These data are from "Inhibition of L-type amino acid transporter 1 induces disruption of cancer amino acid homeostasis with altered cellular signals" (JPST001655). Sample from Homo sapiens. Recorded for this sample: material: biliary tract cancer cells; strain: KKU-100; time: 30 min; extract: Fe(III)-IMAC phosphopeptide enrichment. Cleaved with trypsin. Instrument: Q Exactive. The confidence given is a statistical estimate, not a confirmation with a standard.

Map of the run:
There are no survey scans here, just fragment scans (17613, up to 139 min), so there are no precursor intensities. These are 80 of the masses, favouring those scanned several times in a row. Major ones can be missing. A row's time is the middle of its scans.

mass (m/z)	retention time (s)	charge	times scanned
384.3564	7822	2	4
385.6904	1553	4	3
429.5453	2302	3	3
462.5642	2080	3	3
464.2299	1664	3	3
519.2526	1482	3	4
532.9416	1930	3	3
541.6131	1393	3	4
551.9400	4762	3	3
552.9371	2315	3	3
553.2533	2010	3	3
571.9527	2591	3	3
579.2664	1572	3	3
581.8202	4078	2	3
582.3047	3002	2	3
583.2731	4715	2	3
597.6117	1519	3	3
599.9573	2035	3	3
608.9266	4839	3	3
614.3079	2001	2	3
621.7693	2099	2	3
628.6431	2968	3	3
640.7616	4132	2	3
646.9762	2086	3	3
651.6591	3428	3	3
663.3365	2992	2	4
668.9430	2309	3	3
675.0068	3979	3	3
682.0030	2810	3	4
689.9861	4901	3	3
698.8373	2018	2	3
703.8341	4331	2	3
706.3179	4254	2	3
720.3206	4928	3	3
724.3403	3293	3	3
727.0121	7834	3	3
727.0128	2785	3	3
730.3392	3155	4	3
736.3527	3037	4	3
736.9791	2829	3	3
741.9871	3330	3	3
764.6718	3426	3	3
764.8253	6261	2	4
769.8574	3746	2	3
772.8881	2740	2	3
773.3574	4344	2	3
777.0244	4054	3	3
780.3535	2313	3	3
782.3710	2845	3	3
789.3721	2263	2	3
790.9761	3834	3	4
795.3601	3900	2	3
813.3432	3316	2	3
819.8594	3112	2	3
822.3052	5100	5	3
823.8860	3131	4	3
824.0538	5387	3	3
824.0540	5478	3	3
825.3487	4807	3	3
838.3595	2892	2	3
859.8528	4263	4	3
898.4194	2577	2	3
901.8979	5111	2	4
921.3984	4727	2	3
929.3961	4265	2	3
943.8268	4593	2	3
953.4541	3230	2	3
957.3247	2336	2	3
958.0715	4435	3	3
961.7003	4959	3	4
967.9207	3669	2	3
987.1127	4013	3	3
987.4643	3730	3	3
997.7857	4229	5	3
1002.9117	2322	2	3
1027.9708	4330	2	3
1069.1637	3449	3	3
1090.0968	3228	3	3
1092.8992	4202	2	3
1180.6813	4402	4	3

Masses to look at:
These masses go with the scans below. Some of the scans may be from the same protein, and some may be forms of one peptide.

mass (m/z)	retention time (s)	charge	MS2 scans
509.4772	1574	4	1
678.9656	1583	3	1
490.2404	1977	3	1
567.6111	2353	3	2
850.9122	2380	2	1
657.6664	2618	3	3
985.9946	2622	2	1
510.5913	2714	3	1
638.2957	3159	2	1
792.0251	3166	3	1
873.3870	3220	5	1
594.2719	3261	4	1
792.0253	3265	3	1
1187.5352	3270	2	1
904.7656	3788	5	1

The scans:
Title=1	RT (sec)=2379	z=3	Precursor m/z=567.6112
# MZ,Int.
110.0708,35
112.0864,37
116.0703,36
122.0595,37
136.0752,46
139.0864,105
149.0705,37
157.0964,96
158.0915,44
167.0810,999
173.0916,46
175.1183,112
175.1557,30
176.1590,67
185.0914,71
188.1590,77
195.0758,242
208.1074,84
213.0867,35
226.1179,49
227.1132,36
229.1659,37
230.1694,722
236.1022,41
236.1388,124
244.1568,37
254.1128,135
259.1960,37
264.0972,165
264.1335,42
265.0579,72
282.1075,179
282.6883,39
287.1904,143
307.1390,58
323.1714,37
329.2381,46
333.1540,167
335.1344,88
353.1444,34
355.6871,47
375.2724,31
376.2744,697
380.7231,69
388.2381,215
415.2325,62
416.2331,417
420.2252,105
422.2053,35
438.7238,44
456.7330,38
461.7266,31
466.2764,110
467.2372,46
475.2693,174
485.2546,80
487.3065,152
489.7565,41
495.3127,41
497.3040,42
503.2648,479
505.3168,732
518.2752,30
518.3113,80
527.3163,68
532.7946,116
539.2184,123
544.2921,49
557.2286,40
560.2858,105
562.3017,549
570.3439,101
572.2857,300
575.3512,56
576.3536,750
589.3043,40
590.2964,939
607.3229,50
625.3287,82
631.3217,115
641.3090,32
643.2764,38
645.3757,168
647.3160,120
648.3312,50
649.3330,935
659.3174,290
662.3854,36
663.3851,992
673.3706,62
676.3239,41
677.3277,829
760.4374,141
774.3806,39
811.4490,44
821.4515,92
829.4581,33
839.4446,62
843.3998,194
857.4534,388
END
Hits:
#1 [TMT6plex]-GESSSPS[Phospho]PSAEK[TMT6plex] (0.99)
Fragment assignments: 167.0810 (internal SP-H2O), 663.3851 (y4), 590.2964 (b4), 649.3330 (a5), 677.3277 (b5), 576.3536 (y3), 505.3168 (y2), 230.1694 (cleaved tag), 376.2744 (y1), 562.3017 (a4), 503.2648 (b3), 416.2331 (b2), 572.2857 (b4-H2O), 659.3174 (b5-H2O), 388.2381 (a2), 843.3998 (b7-H3PO4), 475.2693 (a3), 645.3757 (y4-H2O), 487.3065 (y2-H2O), 287.1904 (b1), 760.4374 (y5), 157.0964 (internal SP-CO), 485.2546 (b3-H2O), 265.0579 (internal PS[Phospho]), 185.0914 (internal SP), 380.7231 (y5++), 415.2325 (y6-H3PO4++), 774.3806 (b6), 244.1568 (y2-H2O++), 259.1960 (a1), 829.4581 (y6-H3PO4)

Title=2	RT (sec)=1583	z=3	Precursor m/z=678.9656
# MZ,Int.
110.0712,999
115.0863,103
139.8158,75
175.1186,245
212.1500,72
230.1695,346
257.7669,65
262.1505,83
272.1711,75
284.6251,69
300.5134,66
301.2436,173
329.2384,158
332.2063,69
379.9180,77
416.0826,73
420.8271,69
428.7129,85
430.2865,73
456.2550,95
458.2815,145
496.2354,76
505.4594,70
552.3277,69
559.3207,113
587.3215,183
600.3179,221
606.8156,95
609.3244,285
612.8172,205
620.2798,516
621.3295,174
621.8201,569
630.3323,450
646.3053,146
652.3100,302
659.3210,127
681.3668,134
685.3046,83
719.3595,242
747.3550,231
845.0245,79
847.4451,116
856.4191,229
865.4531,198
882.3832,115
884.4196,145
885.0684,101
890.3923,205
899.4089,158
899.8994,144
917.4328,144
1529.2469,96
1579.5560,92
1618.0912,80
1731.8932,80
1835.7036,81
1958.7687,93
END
Hits:
#1 [TMT6plex]-VEEC[Carbamidomethyl]HHGRT[Phospho]PTC[Carbamidomethyl]SR (0.99)
Fragment assignments: 110.0712 (imm. H), 620.2798 (y5), 230.1695 (cleaved tag), 175.1186 (y1), 719.3595 (a4), 747.3550 (b4), 856.4191 (a5), 587.3215 (b3), 301.2436 (a1), 329.2384 (b1), 646.3053 (precursor-H3PO4+++), 458.2815 (b2), 884.4196 (b5), 659.3210 (b9-H3PO4++), 559.3207 (a3), 262.1505 (y2), 430.2865 (a2)

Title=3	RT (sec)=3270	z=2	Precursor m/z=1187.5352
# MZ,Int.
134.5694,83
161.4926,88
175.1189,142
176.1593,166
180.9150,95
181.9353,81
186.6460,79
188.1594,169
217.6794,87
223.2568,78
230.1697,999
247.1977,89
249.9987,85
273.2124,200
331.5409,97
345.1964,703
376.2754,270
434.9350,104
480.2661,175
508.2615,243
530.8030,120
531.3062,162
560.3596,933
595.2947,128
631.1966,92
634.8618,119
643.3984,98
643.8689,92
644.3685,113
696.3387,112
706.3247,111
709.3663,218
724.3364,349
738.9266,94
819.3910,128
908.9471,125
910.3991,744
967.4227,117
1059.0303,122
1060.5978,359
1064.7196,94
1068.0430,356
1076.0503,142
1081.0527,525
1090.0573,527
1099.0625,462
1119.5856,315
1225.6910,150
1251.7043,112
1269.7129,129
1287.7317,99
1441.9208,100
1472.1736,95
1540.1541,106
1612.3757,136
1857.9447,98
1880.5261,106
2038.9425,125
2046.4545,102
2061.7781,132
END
Hits:
#1 [TMT6plex]-DYSEADGLS[Phospho]ERTT[Phospho]PSK[TMT6plex] (0.55)
#2 [TMT6plex]-DYSEADGLSERT[Phospho]T[Phospho]PSK[TMT6plex] (0.35)
#3 [TMT6plex]-DYSEADGLS[Phospho]ERT[Phospho]TPSK[TMT6plex] (0.10)
The fragments leave the site open.
Fragment assignments (best match): 230.1697 (cleaved tag), 560.3596 (y3), 910.3991 (b6), 345.1964 (b1), 724.3364 (b4), 376.2754 (y1), 508.2615 (b2), 480.2661 (a2), 595.2947 (b3), 967.4227 (b7), 696.3387 (a4), 706.3247 (b4-H2O), 643.3984 (y4-H3PO4)

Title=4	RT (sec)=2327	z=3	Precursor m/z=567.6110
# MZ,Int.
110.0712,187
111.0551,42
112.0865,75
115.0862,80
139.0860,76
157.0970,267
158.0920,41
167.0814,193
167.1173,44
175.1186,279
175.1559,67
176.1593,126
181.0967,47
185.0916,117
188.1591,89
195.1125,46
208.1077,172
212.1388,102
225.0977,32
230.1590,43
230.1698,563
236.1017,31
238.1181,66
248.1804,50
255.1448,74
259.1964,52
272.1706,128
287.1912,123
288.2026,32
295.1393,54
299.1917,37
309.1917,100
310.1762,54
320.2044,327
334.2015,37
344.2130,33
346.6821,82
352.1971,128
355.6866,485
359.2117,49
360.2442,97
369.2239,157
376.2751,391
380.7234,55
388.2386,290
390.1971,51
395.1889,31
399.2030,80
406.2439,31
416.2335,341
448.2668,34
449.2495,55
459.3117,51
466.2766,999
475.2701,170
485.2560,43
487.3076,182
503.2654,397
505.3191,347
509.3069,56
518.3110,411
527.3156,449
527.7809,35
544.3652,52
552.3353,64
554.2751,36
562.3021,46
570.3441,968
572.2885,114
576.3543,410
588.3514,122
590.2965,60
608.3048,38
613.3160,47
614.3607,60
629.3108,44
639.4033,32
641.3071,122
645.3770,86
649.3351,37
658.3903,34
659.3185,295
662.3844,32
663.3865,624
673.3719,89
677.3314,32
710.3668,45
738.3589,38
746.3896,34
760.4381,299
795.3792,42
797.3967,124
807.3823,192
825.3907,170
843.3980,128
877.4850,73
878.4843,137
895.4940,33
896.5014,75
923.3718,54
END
The same precursor as scan 1. A modification may sit on another residue here, which would move the fragments between the two sites. Shared peaks include scan 1's b3, b4, y1, y2, y3, y4, y5 and y5++.
Hits:
#1 [TMT6plex]-GESSS[Phospho]PSPSAEK[TMT6plex] (0.65)
#2 [TMT6plex]-GESSSPS[Phospho]PSAEK[TMT6plex] (0.35)
The fragments leave the site open.
Fragment assignments (best match): 663.3865 (y4), 230.1698 (cleaved tag), 576.3543 (y3), 503.2654 (b3), 376.2751 (y1), 505.3191 (y2), 416.2335 (b2), 760.4381 (y5), 659.3185 (b5-H3PO4), 388.2386 (a2), 487.3076 (y2-H2O), 475.2701 (a3), 843.3980 (b7-H3PO4), 287.1912 (b1), 572.2885 (b4-H2O), 645.3770 (y4-H2O), 590.2965 (b4), 380.7234 (y5++), 923.3718 (b7-H2O), 259.1964 (a1), 562.3021 (a4), 485.2560 (b3-H2O)

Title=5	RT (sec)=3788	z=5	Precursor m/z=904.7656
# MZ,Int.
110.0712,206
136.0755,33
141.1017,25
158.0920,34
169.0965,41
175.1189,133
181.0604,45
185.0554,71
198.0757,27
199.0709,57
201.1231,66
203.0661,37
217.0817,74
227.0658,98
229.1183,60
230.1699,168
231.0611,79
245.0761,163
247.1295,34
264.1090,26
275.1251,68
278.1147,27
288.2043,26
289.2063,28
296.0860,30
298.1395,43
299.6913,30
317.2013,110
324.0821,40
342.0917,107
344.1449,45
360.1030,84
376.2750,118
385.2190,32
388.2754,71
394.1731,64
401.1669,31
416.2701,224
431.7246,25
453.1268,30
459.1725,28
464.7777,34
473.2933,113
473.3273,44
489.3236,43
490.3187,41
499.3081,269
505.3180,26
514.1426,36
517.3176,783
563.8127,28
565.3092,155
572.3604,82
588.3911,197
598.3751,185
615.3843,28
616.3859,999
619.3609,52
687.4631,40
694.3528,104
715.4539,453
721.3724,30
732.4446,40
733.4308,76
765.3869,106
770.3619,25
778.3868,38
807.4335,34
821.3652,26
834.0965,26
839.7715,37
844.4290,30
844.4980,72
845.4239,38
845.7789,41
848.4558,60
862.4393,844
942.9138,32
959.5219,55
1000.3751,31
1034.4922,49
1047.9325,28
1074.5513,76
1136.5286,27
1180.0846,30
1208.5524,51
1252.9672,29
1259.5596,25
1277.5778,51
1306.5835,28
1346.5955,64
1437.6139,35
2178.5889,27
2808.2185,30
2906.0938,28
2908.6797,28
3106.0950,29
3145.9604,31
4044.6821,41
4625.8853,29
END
Hits:
#1 [TMT6plex]-SVTVVEDDEDEDGDDLLHHHHGS[Phospho]HC[Carbamidomethyl]S[Phospho]SSGDPAEYNLR (0.85)
#2 another sequence or form (0.15)
Fragment assignments: 616.3859 (b4), 862.4393 (y7), 517.3176 (b3), 715.4539 (b5), 499.3081 (b3-H2O), 416.2701 (b2), 110.0712 (imm. H), 588.3911 (a4), 598.3751 (b4-H2O), 230.1699 (cleaved tag), 245.0761 (internal ED), 565.3092 (y4), 175.1189 (y1), 317.2013 (b1), 342.0917 (internal EDD-H2O), 765.3869 (y6), 694.3528 (y5), 227.0658 (internal ED-H2O), 360.1030 (internal EDD), 231.0611 (internal DD), 1074.5513 (b8), 217.0817 (internal ED-CO), 844.4980 (b6), 388.2754 (a2), 275.1251 (internal HH), 201.1231 (internal VT), 229.1183 (internal VE), 959.5219 (b7), 1208.5524 (y11), 1277.5778 (y12-H3PO4), 1034.4922 (y9), 344.1449 (internal VED), 298.1395 (internal PAE), 489.3236 (a3), 169.0965 (internal PA), 687.4631 (a5), 203.0661 (internal DD-CO), 1437.6139 (y13-H3PO4), 247.1295 (internal HH-CO), 158.0920 (y1-NH3), 136.0755 (imm. Y), 385.2190 (y3-NH3), 401.1669 (internal GDDL), 844.4290 (y7-H2O), 289.2063 (a1), 459.1725 (internal VEDD), 278.1147 (internal YN), 288.2043 (y2), 141.1017 (internal PA-CO), 431.7246 (y7++)

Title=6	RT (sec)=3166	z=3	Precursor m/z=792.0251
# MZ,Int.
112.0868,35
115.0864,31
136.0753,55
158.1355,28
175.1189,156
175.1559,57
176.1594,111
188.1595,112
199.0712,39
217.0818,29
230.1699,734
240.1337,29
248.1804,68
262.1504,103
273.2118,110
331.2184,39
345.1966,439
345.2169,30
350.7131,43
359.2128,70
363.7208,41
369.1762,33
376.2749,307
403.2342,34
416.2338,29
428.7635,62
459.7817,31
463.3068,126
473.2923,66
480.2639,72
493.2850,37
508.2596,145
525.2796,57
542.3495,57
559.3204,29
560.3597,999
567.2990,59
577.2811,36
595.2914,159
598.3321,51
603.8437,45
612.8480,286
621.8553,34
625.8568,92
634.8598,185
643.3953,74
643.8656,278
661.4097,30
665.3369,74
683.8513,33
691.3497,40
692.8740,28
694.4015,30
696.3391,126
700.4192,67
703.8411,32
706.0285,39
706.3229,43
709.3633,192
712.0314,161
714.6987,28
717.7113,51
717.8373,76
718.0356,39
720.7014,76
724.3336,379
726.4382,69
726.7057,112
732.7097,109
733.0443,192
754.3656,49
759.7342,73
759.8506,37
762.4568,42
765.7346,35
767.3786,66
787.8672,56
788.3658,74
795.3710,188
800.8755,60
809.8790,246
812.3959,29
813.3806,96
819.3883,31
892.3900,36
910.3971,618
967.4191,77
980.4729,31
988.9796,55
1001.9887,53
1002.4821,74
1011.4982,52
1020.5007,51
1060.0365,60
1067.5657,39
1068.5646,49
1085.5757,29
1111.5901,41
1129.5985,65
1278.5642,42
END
Hits:
#1 [TMT6plex]-DYSEADGLS[Phospho]ERTT[Phospho]PSK[TMT6plex] (0.55)
#2 [TMT6plex]-DYSEADGLS[Phospho]ERT[Phospho]TPSK[TMT6plex] (0.30)
#3 [TMT6plex]-DYSEADGLSERT[Phospho]T[Phospho]PSK[TMT6plex] (0.10)
The fragments leave the site open.
Fragment assignments (best match): 560.3597 (y3), 230.1699 (cleaved tag), 910.3971 (b6), 345.1966 (b1), 724.3336 (b4), 376.2749 (y1), 795.3710 (b5), 595.2914 (b3), 508.2596 (b2), 463.3068 (y2), 696.3391 (a4), 967.4191 (b7), 717.8373 (b11-H3PO4++), 643.3953 (y4-H3PO4), 480.2639 (a2), 767.3786 (a5), 567.2990 (a3), 542.3495 (y3-H2O), 136.0753 (imm. Y), 706.3229 (b4-H2O), 1278.5642 (b10-H3PO4), 577.2811 (b3-H2O), 892.3900 (b6-H2O), 112.0868 (imm. R-NH3), 683.8513 (y10-H3PO4++)

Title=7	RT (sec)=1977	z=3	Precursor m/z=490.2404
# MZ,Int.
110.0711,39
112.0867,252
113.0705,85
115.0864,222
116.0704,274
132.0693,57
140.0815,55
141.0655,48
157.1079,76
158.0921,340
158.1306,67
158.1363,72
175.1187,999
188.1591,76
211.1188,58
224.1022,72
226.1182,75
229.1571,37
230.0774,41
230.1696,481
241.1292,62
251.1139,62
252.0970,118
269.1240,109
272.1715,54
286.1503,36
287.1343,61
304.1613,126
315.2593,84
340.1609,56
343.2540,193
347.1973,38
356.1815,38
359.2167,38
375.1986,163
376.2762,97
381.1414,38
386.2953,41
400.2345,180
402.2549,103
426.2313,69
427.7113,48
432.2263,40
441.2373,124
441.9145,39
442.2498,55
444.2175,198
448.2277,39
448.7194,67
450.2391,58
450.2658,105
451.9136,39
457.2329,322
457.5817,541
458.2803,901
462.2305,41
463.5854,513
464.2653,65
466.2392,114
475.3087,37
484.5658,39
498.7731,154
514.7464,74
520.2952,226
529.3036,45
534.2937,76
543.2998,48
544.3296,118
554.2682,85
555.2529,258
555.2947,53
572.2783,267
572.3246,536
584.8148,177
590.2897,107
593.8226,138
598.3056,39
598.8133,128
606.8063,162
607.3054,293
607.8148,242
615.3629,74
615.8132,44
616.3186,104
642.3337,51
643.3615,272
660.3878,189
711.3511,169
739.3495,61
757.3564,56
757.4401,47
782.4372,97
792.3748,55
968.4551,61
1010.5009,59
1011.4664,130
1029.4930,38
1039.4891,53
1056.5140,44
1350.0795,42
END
Hits:
#1 [TMT6plex]-LDNARQS[Phospho]AER (0.99)
Fragment assignments: 175.1187 (y1), 458.2803 (b2), 457.5817 (precursor-H3PO4+++), 572.3246 (b3), 230.1696 (cleaved tag), 158.0921 (y1-NH3), 457.2329 (y8-H3PO4++), 643.3615 (b4), 572.2783 (y5-H3PO4), 112.0867 (imm. R-NH3), 444.2175 (y4-H3PO4), 343.2540 (b1), 400.2345 (b5++), 375.1986 (y3), 498.7731 (b7-H3PO4++), 598.8133 (b9-H3PO4++), 304.1613 (y2), 544.3296 (a3), 782.4372 (b5-NH3), 315.2593 (a1), 534.2937 (b8-H3PO4++), 157.1079 (y1-H2O), 615.3629 (a4), 514.7464 (y9-H3PO4++), 464.2653 (b6++), 287.1343 (y2-NH3), 555.2947 (b3-NH3), 230.0774 (internal DN), 484.5658 (precursor-NH3+++), 286.1503 (y2-H2O)

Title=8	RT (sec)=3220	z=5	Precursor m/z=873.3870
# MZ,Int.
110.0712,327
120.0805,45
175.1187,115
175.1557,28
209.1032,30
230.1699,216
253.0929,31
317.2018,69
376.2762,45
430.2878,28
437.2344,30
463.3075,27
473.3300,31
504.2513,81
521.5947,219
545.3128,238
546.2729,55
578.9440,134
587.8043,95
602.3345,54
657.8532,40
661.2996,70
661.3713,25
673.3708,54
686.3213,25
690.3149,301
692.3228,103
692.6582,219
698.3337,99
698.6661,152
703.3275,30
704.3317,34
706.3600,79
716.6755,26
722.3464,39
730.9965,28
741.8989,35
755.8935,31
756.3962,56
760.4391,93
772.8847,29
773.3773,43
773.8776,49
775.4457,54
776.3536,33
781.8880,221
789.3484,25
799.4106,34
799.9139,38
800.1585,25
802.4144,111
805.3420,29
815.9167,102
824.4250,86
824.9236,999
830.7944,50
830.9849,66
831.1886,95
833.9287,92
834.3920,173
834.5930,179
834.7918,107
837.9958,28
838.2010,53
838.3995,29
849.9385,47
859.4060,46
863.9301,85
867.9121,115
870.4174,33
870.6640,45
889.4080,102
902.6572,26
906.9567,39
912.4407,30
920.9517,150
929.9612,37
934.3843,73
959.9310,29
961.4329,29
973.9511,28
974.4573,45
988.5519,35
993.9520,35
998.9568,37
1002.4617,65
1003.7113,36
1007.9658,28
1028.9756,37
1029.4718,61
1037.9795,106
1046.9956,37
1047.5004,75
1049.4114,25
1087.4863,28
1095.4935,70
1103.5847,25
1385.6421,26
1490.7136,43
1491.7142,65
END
Hits:
#1 [TMT6plex]-SLDGAEFS[Phospho]RPASVS[Phospho]ENHDAGPDGDK[TMT6plex]RDEDGESGGQR (0.45)
#2 [TMT6plex]-SLDGAEFS[Phospho]RPAS[Phospho]VSENHDAGPDGDK[TMT6plex]RDEDGESGGQR (0.45)
#3 [TMT6plex]-SLDGAEFSRPAS[Phospho]VS[Phospho]ENHDAGPDGDK[TMT6plex]RDEDGESGGQR (0.05)
The fragments leave the site open.
Fragment assignments (best match): 110.0712 (imm. H), 690.3149 (y7), 545.3128 (b3), 781.8880 (y12++), 692.6582 (y18+++ iso1), 521.5947 (y12+++), 230.1699 (cleaved tag), 578.9440 (y14+++), 175.1187 (y1), 867.9121 (y14++), 802.4144 (b6), 1037.9795 (y18++), 692.3228 (y18+++), 587.8043 (b9-H3PO4++), 504.2513 (y5), 934.3843 (y9), 1095.4935 (y19++), 317.2018 (b1), 1002.4617 (y17++), 1029.4718 (y18-NH3++), 602.3345 (b4), 673.3708 (b5), 773.8776 (y12-NH3++ iso1), 859.4060 (y14-NH3++), 974.4573 (y16++ iso1), 120.0805 (imm. F), 773.3773 (y12-NH3++), 1028.9756 (y18-H2O++), 993.9520 (y17-NH3++), 776.3536 (y20+++), 772.8847 (y12-H2O++), 805.3420 (y8), 430.2878 (b2), 973.9511 (y16++), 1049.4114 (y10)

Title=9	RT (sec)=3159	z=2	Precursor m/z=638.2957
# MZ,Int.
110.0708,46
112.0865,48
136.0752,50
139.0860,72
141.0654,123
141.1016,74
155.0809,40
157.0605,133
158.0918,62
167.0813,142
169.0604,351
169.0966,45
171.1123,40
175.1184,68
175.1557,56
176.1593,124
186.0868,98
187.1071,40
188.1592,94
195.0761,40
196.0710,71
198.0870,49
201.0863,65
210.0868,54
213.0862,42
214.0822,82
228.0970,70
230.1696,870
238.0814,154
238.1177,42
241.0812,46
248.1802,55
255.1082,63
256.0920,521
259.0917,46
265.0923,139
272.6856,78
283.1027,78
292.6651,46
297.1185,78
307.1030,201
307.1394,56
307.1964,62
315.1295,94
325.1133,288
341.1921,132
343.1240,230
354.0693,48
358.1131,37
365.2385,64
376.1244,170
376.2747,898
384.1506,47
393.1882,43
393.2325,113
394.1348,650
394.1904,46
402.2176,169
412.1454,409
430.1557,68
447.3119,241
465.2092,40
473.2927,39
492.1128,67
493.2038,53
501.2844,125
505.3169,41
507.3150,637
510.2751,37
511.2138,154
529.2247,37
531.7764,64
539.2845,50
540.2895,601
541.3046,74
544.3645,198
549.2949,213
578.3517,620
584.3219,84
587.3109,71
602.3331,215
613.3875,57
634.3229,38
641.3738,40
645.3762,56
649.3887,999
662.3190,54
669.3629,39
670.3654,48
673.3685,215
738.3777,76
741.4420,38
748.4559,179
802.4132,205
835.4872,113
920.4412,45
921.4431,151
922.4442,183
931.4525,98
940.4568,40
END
Hits:
#1 [Acetyl]-SGS[Phospho]SSVAAMK[TMT6plex] (0.50)
#2 [Acetyl]-S[Phospho]GSSSVAAMK[TMT6plex] (0.45)
The fragments leave the site open.
Fragment assignments (best match): 649.3887 (y4), 376.2747 (y1), 230.1696 (cleaved tag), 507.3150 (y2), 578.3517 (y3), 256.0920 (b3-H3PO4), 169.0604 (b2-H2O), 343.1240 (b4-H3PO4), 748.4559 (y5), 835.4872 (y6), 430.1557 (b5-H3PO4), 354.0693 (b3), 529.2247 (b6-H3PO4)

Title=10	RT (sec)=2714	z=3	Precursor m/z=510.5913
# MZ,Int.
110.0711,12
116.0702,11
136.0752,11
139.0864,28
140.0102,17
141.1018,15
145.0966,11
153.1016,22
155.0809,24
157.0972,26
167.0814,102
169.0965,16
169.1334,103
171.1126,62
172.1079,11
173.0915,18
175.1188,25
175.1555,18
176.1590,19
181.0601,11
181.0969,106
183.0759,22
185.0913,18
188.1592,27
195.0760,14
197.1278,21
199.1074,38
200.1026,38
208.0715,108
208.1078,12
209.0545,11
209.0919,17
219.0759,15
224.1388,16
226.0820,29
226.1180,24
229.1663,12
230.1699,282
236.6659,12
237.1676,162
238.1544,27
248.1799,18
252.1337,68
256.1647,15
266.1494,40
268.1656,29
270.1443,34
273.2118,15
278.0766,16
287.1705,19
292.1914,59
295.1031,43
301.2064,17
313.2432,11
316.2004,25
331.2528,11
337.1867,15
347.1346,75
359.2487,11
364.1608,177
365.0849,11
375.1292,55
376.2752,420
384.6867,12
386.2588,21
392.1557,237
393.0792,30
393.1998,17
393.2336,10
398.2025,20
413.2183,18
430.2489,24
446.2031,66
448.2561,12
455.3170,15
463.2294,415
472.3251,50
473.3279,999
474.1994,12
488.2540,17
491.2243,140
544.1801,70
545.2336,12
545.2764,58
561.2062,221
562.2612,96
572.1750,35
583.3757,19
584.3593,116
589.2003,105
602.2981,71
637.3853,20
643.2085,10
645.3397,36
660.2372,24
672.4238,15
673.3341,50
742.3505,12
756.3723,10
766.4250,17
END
Hits: no confident match

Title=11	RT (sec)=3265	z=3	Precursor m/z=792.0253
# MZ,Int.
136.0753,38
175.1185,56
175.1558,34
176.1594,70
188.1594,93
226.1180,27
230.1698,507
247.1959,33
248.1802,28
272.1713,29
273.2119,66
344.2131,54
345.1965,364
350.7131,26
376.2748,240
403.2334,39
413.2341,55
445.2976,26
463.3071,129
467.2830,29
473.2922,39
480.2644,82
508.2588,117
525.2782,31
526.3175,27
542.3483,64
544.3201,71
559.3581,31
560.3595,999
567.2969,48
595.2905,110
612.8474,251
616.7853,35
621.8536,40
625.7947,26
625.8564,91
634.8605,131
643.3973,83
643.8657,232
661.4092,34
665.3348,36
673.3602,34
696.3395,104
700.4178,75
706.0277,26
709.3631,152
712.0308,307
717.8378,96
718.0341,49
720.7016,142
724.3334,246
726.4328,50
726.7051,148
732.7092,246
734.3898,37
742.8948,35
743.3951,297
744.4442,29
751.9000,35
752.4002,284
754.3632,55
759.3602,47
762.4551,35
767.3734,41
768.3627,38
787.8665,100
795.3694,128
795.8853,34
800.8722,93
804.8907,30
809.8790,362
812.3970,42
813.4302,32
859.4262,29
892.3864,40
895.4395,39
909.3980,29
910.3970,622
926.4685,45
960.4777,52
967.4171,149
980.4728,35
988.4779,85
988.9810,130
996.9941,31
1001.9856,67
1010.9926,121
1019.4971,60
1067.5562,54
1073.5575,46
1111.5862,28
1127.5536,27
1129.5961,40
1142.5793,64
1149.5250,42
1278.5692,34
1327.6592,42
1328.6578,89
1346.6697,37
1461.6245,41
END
Hits:
#1 [TMT6plex]-DYSEADGLS[Phospho]ERTT[Phospho]PSK[TMT6plex] (0.70)
#2 [TMT6plex]-DYSEADGLS[Phospho]ERT[Phospho]TPSK[TMT6plex] (0.25)
The fragments leave the site open.
Fragment assignments (best match): 560.3595 (y3), 910.3970 (b6), 230.1698 (cleaved tag), 345.1965 (b1), 724.3334 (b4), 376.2748 (y1), 967.4171 (b7), 463.3071 (y2), 795.3694 (b5), 508.2588 (b2), 595.2905 (b3), 696.3395 (a4), 717.8378 (b11-H3PO4++), 643.3973 (y4-H3PO4), 480.2644 (a2), 542.3483 (y3-H2O), 567.2969 (a3), 759.3602 (precursor-H3PO4+++), 1149.5250 (b9-H3PO4), 767.3734 (a5), 892.3864 (b6-H2O), 768.3627 (b12-H3PO4++), 136.0753 (imm. Y), 1278.5692 (b10-H3PO4), 744.4442 (y5-H3PO4), 272.1713 (y3-NH3++), 1127.5536 (y7), 445.2976 (y2-H2O)

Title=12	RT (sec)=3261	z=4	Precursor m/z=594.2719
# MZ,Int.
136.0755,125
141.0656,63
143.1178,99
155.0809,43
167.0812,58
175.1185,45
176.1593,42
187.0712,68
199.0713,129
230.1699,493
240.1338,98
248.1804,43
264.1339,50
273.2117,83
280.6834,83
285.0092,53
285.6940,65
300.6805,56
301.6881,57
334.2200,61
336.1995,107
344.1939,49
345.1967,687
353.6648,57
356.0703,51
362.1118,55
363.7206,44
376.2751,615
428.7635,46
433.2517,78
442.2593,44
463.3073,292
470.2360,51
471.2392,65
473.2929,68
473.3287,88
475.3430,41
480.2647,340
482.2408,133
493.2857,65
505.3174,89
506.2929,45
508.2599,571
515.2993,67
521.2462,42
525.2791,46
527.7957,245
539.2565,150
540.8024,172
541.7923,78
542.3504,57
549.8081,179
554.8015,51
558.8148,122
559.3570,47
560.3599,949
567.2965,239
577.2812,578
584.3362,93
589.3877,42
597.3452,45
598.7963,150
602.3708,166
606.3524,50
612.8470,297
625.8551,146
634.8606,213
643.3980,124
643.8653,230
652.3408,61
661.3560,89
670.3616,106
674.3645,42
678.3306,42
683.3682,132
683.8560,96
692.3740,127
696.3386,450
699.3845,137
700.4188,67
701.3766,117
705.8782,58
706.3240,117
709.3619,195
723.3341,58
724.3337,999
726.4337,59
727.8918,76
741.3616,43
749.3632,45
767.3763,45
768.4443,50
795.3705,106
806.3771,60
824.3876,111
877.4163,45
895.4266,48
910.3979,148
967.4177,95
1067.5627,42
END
Hits:
#1 [TMT6plex]-DYSEADGLS[Phospho]ERTT[Phospho]PSK[TMT6plex] (0.65)
#2 [TMT6plex]-DYSEADGLS[Phospho]ERT[Phospho]TPSK[TMT6plex] (0.20)
#3 [TMT6plex]-DYSEADGLSERT[Phospho]T[Phospho]PSK[TMT6plex] (0.10)
The fragments leave the site open.
Fragment assignments (best match): 724.3337 (b4), 560.3599 (y3), 345.1967 (b1), 376.2751 (y1), 577.2812 (b3-H2O), 508.2599 (b2), 230.1699 (cleaved tag), 696.3386 (a4), 480.2647 (a2), 463.3073 (y2), 567.2965 (a3), 598.7963 (y8-H3PO4++), 910.3979 (b6), 136.0755 (imm. Y), 643.3980 (y4-H3PO4), 706.3240 (b4-H2O), 795.3705 (b5), 967.4177 (b7), 280.6834 (y3++), 187.0712 (internal AD), 515.2993 (y7-H3PO4++), 542.3504 (y3-H2O), 767.3763 (a5)

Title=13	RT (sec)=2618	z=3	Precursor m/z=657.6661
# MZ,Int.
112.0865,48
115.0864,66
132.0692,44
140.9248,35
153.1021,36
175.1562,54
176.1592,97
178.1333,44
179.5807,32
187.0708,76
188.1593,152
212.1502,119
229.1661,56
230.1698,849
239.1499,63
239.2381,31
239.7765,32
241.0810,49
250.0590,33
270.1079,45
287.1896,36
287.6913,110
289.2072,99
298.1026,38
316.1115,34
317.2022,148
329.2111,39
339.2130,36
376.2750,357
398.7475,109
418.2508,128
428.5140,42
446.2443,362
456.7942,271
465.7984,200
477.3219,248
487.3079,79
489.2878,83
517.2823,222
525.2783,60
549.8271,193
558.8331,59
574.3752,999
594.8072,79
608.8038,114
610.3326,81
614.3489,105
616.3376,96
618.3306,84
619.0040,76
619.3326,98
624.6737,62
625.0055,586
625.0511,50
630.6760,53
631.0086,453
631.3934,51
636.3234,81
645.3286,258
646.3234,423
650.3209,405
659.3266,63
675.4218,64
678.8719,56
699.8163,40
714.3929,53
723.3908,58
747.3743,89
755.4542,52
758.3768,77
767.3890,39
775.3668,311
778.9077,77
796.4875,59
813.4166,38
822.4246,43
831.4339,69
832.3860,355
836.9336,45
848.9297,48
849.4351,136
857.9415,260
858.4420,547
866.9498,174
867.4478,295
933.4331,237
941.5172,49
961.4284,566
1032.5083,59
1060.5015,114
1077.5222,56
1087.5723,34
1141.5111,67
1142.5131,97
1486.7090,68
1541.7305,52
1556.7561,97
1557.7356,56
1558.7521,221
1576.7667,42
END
Hits:
#1 [TMT6plex]-SEAEEGEVRT[Phospho]PTK[TMT6plex] (0.99)
Fragment assignments: 574.3752 (y3), 230.1698 (cleaved tag), 625.0055 (precursor-H3PO4+++), 961.4284 (b7), 646.3234 (b4), 650.3209 (b10-H3PO4++), 446.2443 (b2), 376.2750 (y1), 832.3860 (b6), 775.3668 (b5), 456.7942 (y6-H3PO4++), 477.3219 (y2), 933.4331 (a7), 517.2823 (b3), 549.8271 (y8-H3PO4++), 317.2022 (b1), 418.2508 (a2), 608.8038 (b9++), 1060.5015 (b8), 287.6913 (y3++), 614.3489 (y9-H3PO4++), 289.2072 (a1), 747.3743 (a5), 618.3306 (a4), 489.2878 (a3), 778.9077 (y12-H3PO4++), 187.0708 (internal EG), 1032.5083 (a8), 678.8719 (y10-H3PO4++), 714.3929 (y11-H3PO4++), 112.0865 (imm. R-NH3), 329.2111 (y4-H3PO4++), 298.1026 (internal EEG-H2O), 316.1115 (internal EEG)

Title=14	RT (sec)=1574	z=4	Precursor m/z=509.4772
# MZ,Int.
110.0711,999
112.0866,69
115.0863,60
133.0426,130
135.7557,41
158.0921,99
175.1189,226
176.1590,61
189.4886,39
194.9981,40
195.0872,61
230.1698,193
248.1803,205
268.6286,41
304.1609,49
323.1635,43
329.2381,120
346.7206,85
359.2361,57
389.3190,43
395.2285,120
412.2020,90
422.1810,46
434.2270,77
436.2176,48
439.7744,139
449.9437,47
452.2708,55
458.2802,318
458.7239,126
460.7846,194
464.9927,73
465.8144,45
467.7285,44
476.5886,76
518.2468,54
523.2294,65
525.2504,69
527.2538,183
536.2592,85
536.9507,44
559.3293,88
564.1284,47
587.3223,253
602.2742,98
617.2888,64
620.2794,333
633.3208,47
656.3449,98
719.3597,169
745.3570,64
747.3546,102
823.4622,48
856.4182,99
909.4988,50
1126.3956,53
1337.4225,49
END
Same neutral mass as scan 2, at another charge and at about the same time. Shared peaks include scan 2's b1, b2, b3, b4, y1 and y5.
Hits:
#1 [TMT6plex]-VEEC[Carbamidomethyl]HHGRT[Phospho]PTC[Carbamidomethyl]SR (0.99)
Fragment assignments: 110.0711 (imm. H), 620.2794 (y5), 458.2802 (b2), 587.3223 (b3), 175.1189 (y1), 230.1698 (cleaved tag), 527.2538 (y9-H3PO4++), 719.3597 (a4), 133.0426 (imm. C(cam)), 458.7239 (y8-H3PO4++), 329.2381 (b1), 747.3546 (b4), 158.0921 (y1-NH3), 602.2742 (y5-H2O), 412.2020 (b8+++), 559.3293 (a3), 112.0866 (imm. R-NH3), 523.2294 (y4), 195.0872 (internal HG), 422.1810 (y3)

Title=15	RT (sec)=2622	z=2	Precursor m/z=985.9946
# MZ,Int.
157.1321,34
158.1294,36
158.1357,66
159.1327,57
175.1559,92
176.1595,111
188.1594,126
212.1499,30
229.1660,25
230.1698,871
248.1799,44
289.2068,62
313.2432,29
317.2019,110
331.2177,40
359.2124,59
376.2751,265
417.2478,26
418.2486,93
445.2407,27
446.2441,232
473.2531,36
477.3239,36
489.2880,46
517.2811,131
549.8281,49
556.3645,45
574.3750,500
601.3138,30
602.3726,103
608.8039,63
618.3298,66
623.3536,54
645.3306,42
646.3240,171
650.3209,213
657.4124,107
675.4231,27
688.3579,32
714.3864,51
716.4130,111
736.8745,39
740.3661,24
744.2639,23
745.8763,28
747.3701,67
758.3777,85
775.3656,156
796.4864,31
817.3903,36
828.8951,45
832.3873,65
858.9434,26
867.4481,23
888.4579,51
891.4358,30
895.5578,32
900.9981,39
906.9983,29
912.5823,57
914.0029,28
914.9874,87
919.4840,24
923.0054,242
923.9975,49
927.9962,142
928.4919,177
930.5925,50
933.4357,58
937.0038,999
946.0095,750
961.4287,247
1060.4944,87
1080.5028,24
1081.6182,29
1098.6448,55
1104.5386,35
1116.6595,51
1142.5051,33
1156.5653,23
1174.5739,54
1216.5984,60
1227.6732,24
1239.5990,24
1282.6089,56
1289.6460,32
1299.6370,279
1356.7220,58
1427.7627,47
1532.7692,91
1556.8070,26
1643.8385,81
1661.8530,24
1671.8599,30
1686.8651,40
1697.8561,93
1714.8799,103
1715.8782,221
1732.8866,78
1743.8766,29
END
Same neutral mass as scan 13, in a different charge state and at about the same time. Recurring here: scan 13's b5, b6, b7, b8, b9++, y1, y2 and y3.
Hits:
#1 [TMT6plex]-SEAEEGEVRT[Phospho]PTK[TMT6plex] (0.99)
Fragment assignments: 937.0038 (precursor-H3PO4++), 230.1698 (cleaved tag), 574.3750 (y3), 1299.6370 (b10-H3PO4), 376.2751 (y1), 961.4287 (b7), 446.2441 (b2), 650.3209 (b10-H3PO4++), 646.3240 (b4), 775.3656 (b5), 517.2811 (b3), 317.2019 (b1), 657.4124 (y4-H3PO4), 418.2486 (a2), 1060.4944 (b8), 747.3701 (a5), 618.3298 (a4), 832.3873 (b6), 608.8039 (b9++), 289.2068 (a1), 1216.5984 (b9), 1356.7220 (y10-H3PO4), 933.4357 (a7), 912.5823 (y6-H3PO4), 1098.6448 (y8-H3PO4), 714.3864 (y11-H3PO4++), 549.8281 (y8-H3PO4++), 1427.7627 (y11-H3PO4), 489.2880 (a3), 556.3645 (y3-H2O), 477.3239 (y2), 1556.8070 (y12-H3PO4)

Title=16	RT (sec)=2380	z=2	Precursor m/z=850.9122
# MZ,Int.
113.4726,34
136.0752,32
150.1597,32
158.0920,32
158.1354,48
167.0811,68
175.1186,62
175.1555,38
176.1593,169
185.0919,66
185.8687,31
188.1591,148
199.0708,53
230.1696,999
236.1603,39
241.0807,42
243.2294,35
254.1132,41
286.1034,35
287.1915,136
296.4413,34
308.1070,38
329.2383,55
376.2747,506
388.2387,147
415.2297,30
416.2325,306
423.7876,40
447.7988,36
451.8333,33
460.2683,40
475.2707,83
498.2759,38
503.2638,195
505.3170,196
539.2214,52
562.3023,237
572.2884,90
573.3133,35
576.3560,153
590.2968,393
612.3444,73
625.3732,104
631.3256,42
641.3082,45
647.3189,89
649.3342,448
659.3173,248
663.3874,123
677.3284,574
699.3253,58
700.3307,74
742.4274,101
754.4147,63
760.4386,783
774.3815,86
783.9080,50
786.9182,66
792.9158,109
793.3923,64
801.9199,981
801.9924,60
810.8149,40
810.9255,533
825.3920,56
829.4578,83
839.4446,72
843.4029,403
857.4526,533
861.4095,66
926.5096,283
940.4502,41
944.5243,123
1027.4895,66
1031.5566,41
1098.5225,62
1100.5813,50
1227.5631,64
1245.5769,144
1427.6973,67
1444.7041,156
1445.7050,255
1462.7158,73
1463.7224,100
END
The same neutral mass as scan 1, at another charge and at about the same time. Shared peaks include that scan's b4, b5, b6, y1, y2, y3, y4 and y5.
Hits:
#1 [TMT6plex]-GESSSPS[Phospho]PSAEK[TMT6plex] (0.99)
Fragment assignments: 230.1696 (cleaved tag), 801.9199 (precursor-H3PO4++), 760.4386 (y5), 677.3284 (b5), 376.2747 (y1), 649.3342 (a5), 843.4029 (b7-H3PO4), 590.2968 (b4), 416.2325 (b2), 926.5096 (y7-H3PO4), 659.3173 (b5-H2O), 562.3023 (a4), 505.3170 (y2), 503.2638 (b3), 576.3560 (y3), 388.2387 (a2), 287.1915 (b1), 663.3874 (y4), 742.4274 (y5-H2O), 572.2884 (b4-H2O), 774.3815 (b6), 829.4578 (y6-H3PO4), 475.2707 (a3), 167.0811 (internal SP-H2O), 1027.4895 (b9-H3PO4), 185.0919 (internal SP), 1227.5631 (b11-H3PO4), 1098.5225 (b10-H3PO4), 1100.5813 (y9-H3PO4), 940.4502 (b8-H3PO4), 415.2297 (y6-H3PO4++)

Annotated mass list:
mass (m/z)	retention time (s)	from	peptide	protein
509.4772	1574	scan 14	[TMT6plex]-VEEC[Carbamidomethyl]HHGRT[Phospho]PTC[Carbamidomethyl]SR	ITPRID2
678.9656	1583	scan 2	[TMT6plex]-VEEC[Carbamidomethyl]HHGRT[Phospho]PTC[Carbamidomethyl]SR	ITPRID2
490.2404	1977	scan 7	[TMT6plex]-LDNARQS[Phospho]AER	LMNA
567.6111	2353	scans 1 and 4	[TMT6plex]-GESSSPS[Phospho]PSAEK[TMT6plex]	ITPRID2
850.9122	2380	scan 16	[TMT6plex]-GESSSPS[Phospho]PSAEK[TMT6plex]	ITPRID2
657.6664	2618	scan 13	[TMT6plex]-SEAEEGEVRT[Phospho]PTK[TMT6plex]	EPB41L1
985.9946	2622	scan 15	[TMT6plex]-SEAEEGEVRT[Phospho]PTK[TMT6plex]	EPB41L1
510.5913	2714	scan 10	no label	-
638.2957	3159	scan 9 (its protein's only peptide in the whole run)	[Acetyl]-SGS[Phospho]SSVAAMK[TMT6plex] (site uncertain)	GNG5 (rests on one peptide)
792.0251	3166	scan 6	[TMT6plex]-DYSEADGLS[Phospho]ERTT[Phospho]PSK[TMT6plex] (site uncertain)	EPB41L1
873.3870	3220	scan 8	[TMT6plex]-SLDGAEFS[Phospho]RPASVS[Phospho]ENHDAGPDGDK[TMT6plex]RDEDGESGGQR (site uncertain)	EPB41L1
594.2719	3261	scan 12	[TMT6plex]-DYSEADGLS[Phospho]ERTT[Phospho]PSK[TMT6plex] (site uncertain)	EPB41L1
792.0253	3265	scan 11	[TMT6plex]-DYSEADGLS[Phospho]ERTT[Phospho]PSK[TMT6plex] (site uncertain)	EPB41L1
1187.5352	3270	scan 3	[TMT6plex]-DYSEADGLS[Phospho]ERTT[Phospho]PSK[TMT6plex] (site uncertain)	EPB41L1
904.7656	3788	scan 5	[TMT6plex]-SVTVVEDDEDEDGDDLLHHHHGS[Phospho]HC[Carbamidomethyl]S[Phospho]SSGDPAEYNLR	LMNA

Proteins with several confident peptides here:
- Scans 1, 2, 4, 14 and 16: 2 peptides of Protein ITPRID2 (ITPRID2, P28290). These scans cover residues 312-323 and 820-833 of its 1259 residues.
- Scans 3, 6, 8, 11, 12, 13 and 15: 3 peptides of Band 4.1-like protein 1 (EPB41L1, Q9H4G0). These scans cover residues 67-82 and 430-478 of its 881 residues.
- Scans 5 and 7: 2 peptides of Prelamin-A/C (LMNA, P02545). These scans cover residues 271-280 and 546-582 of its 664 residues.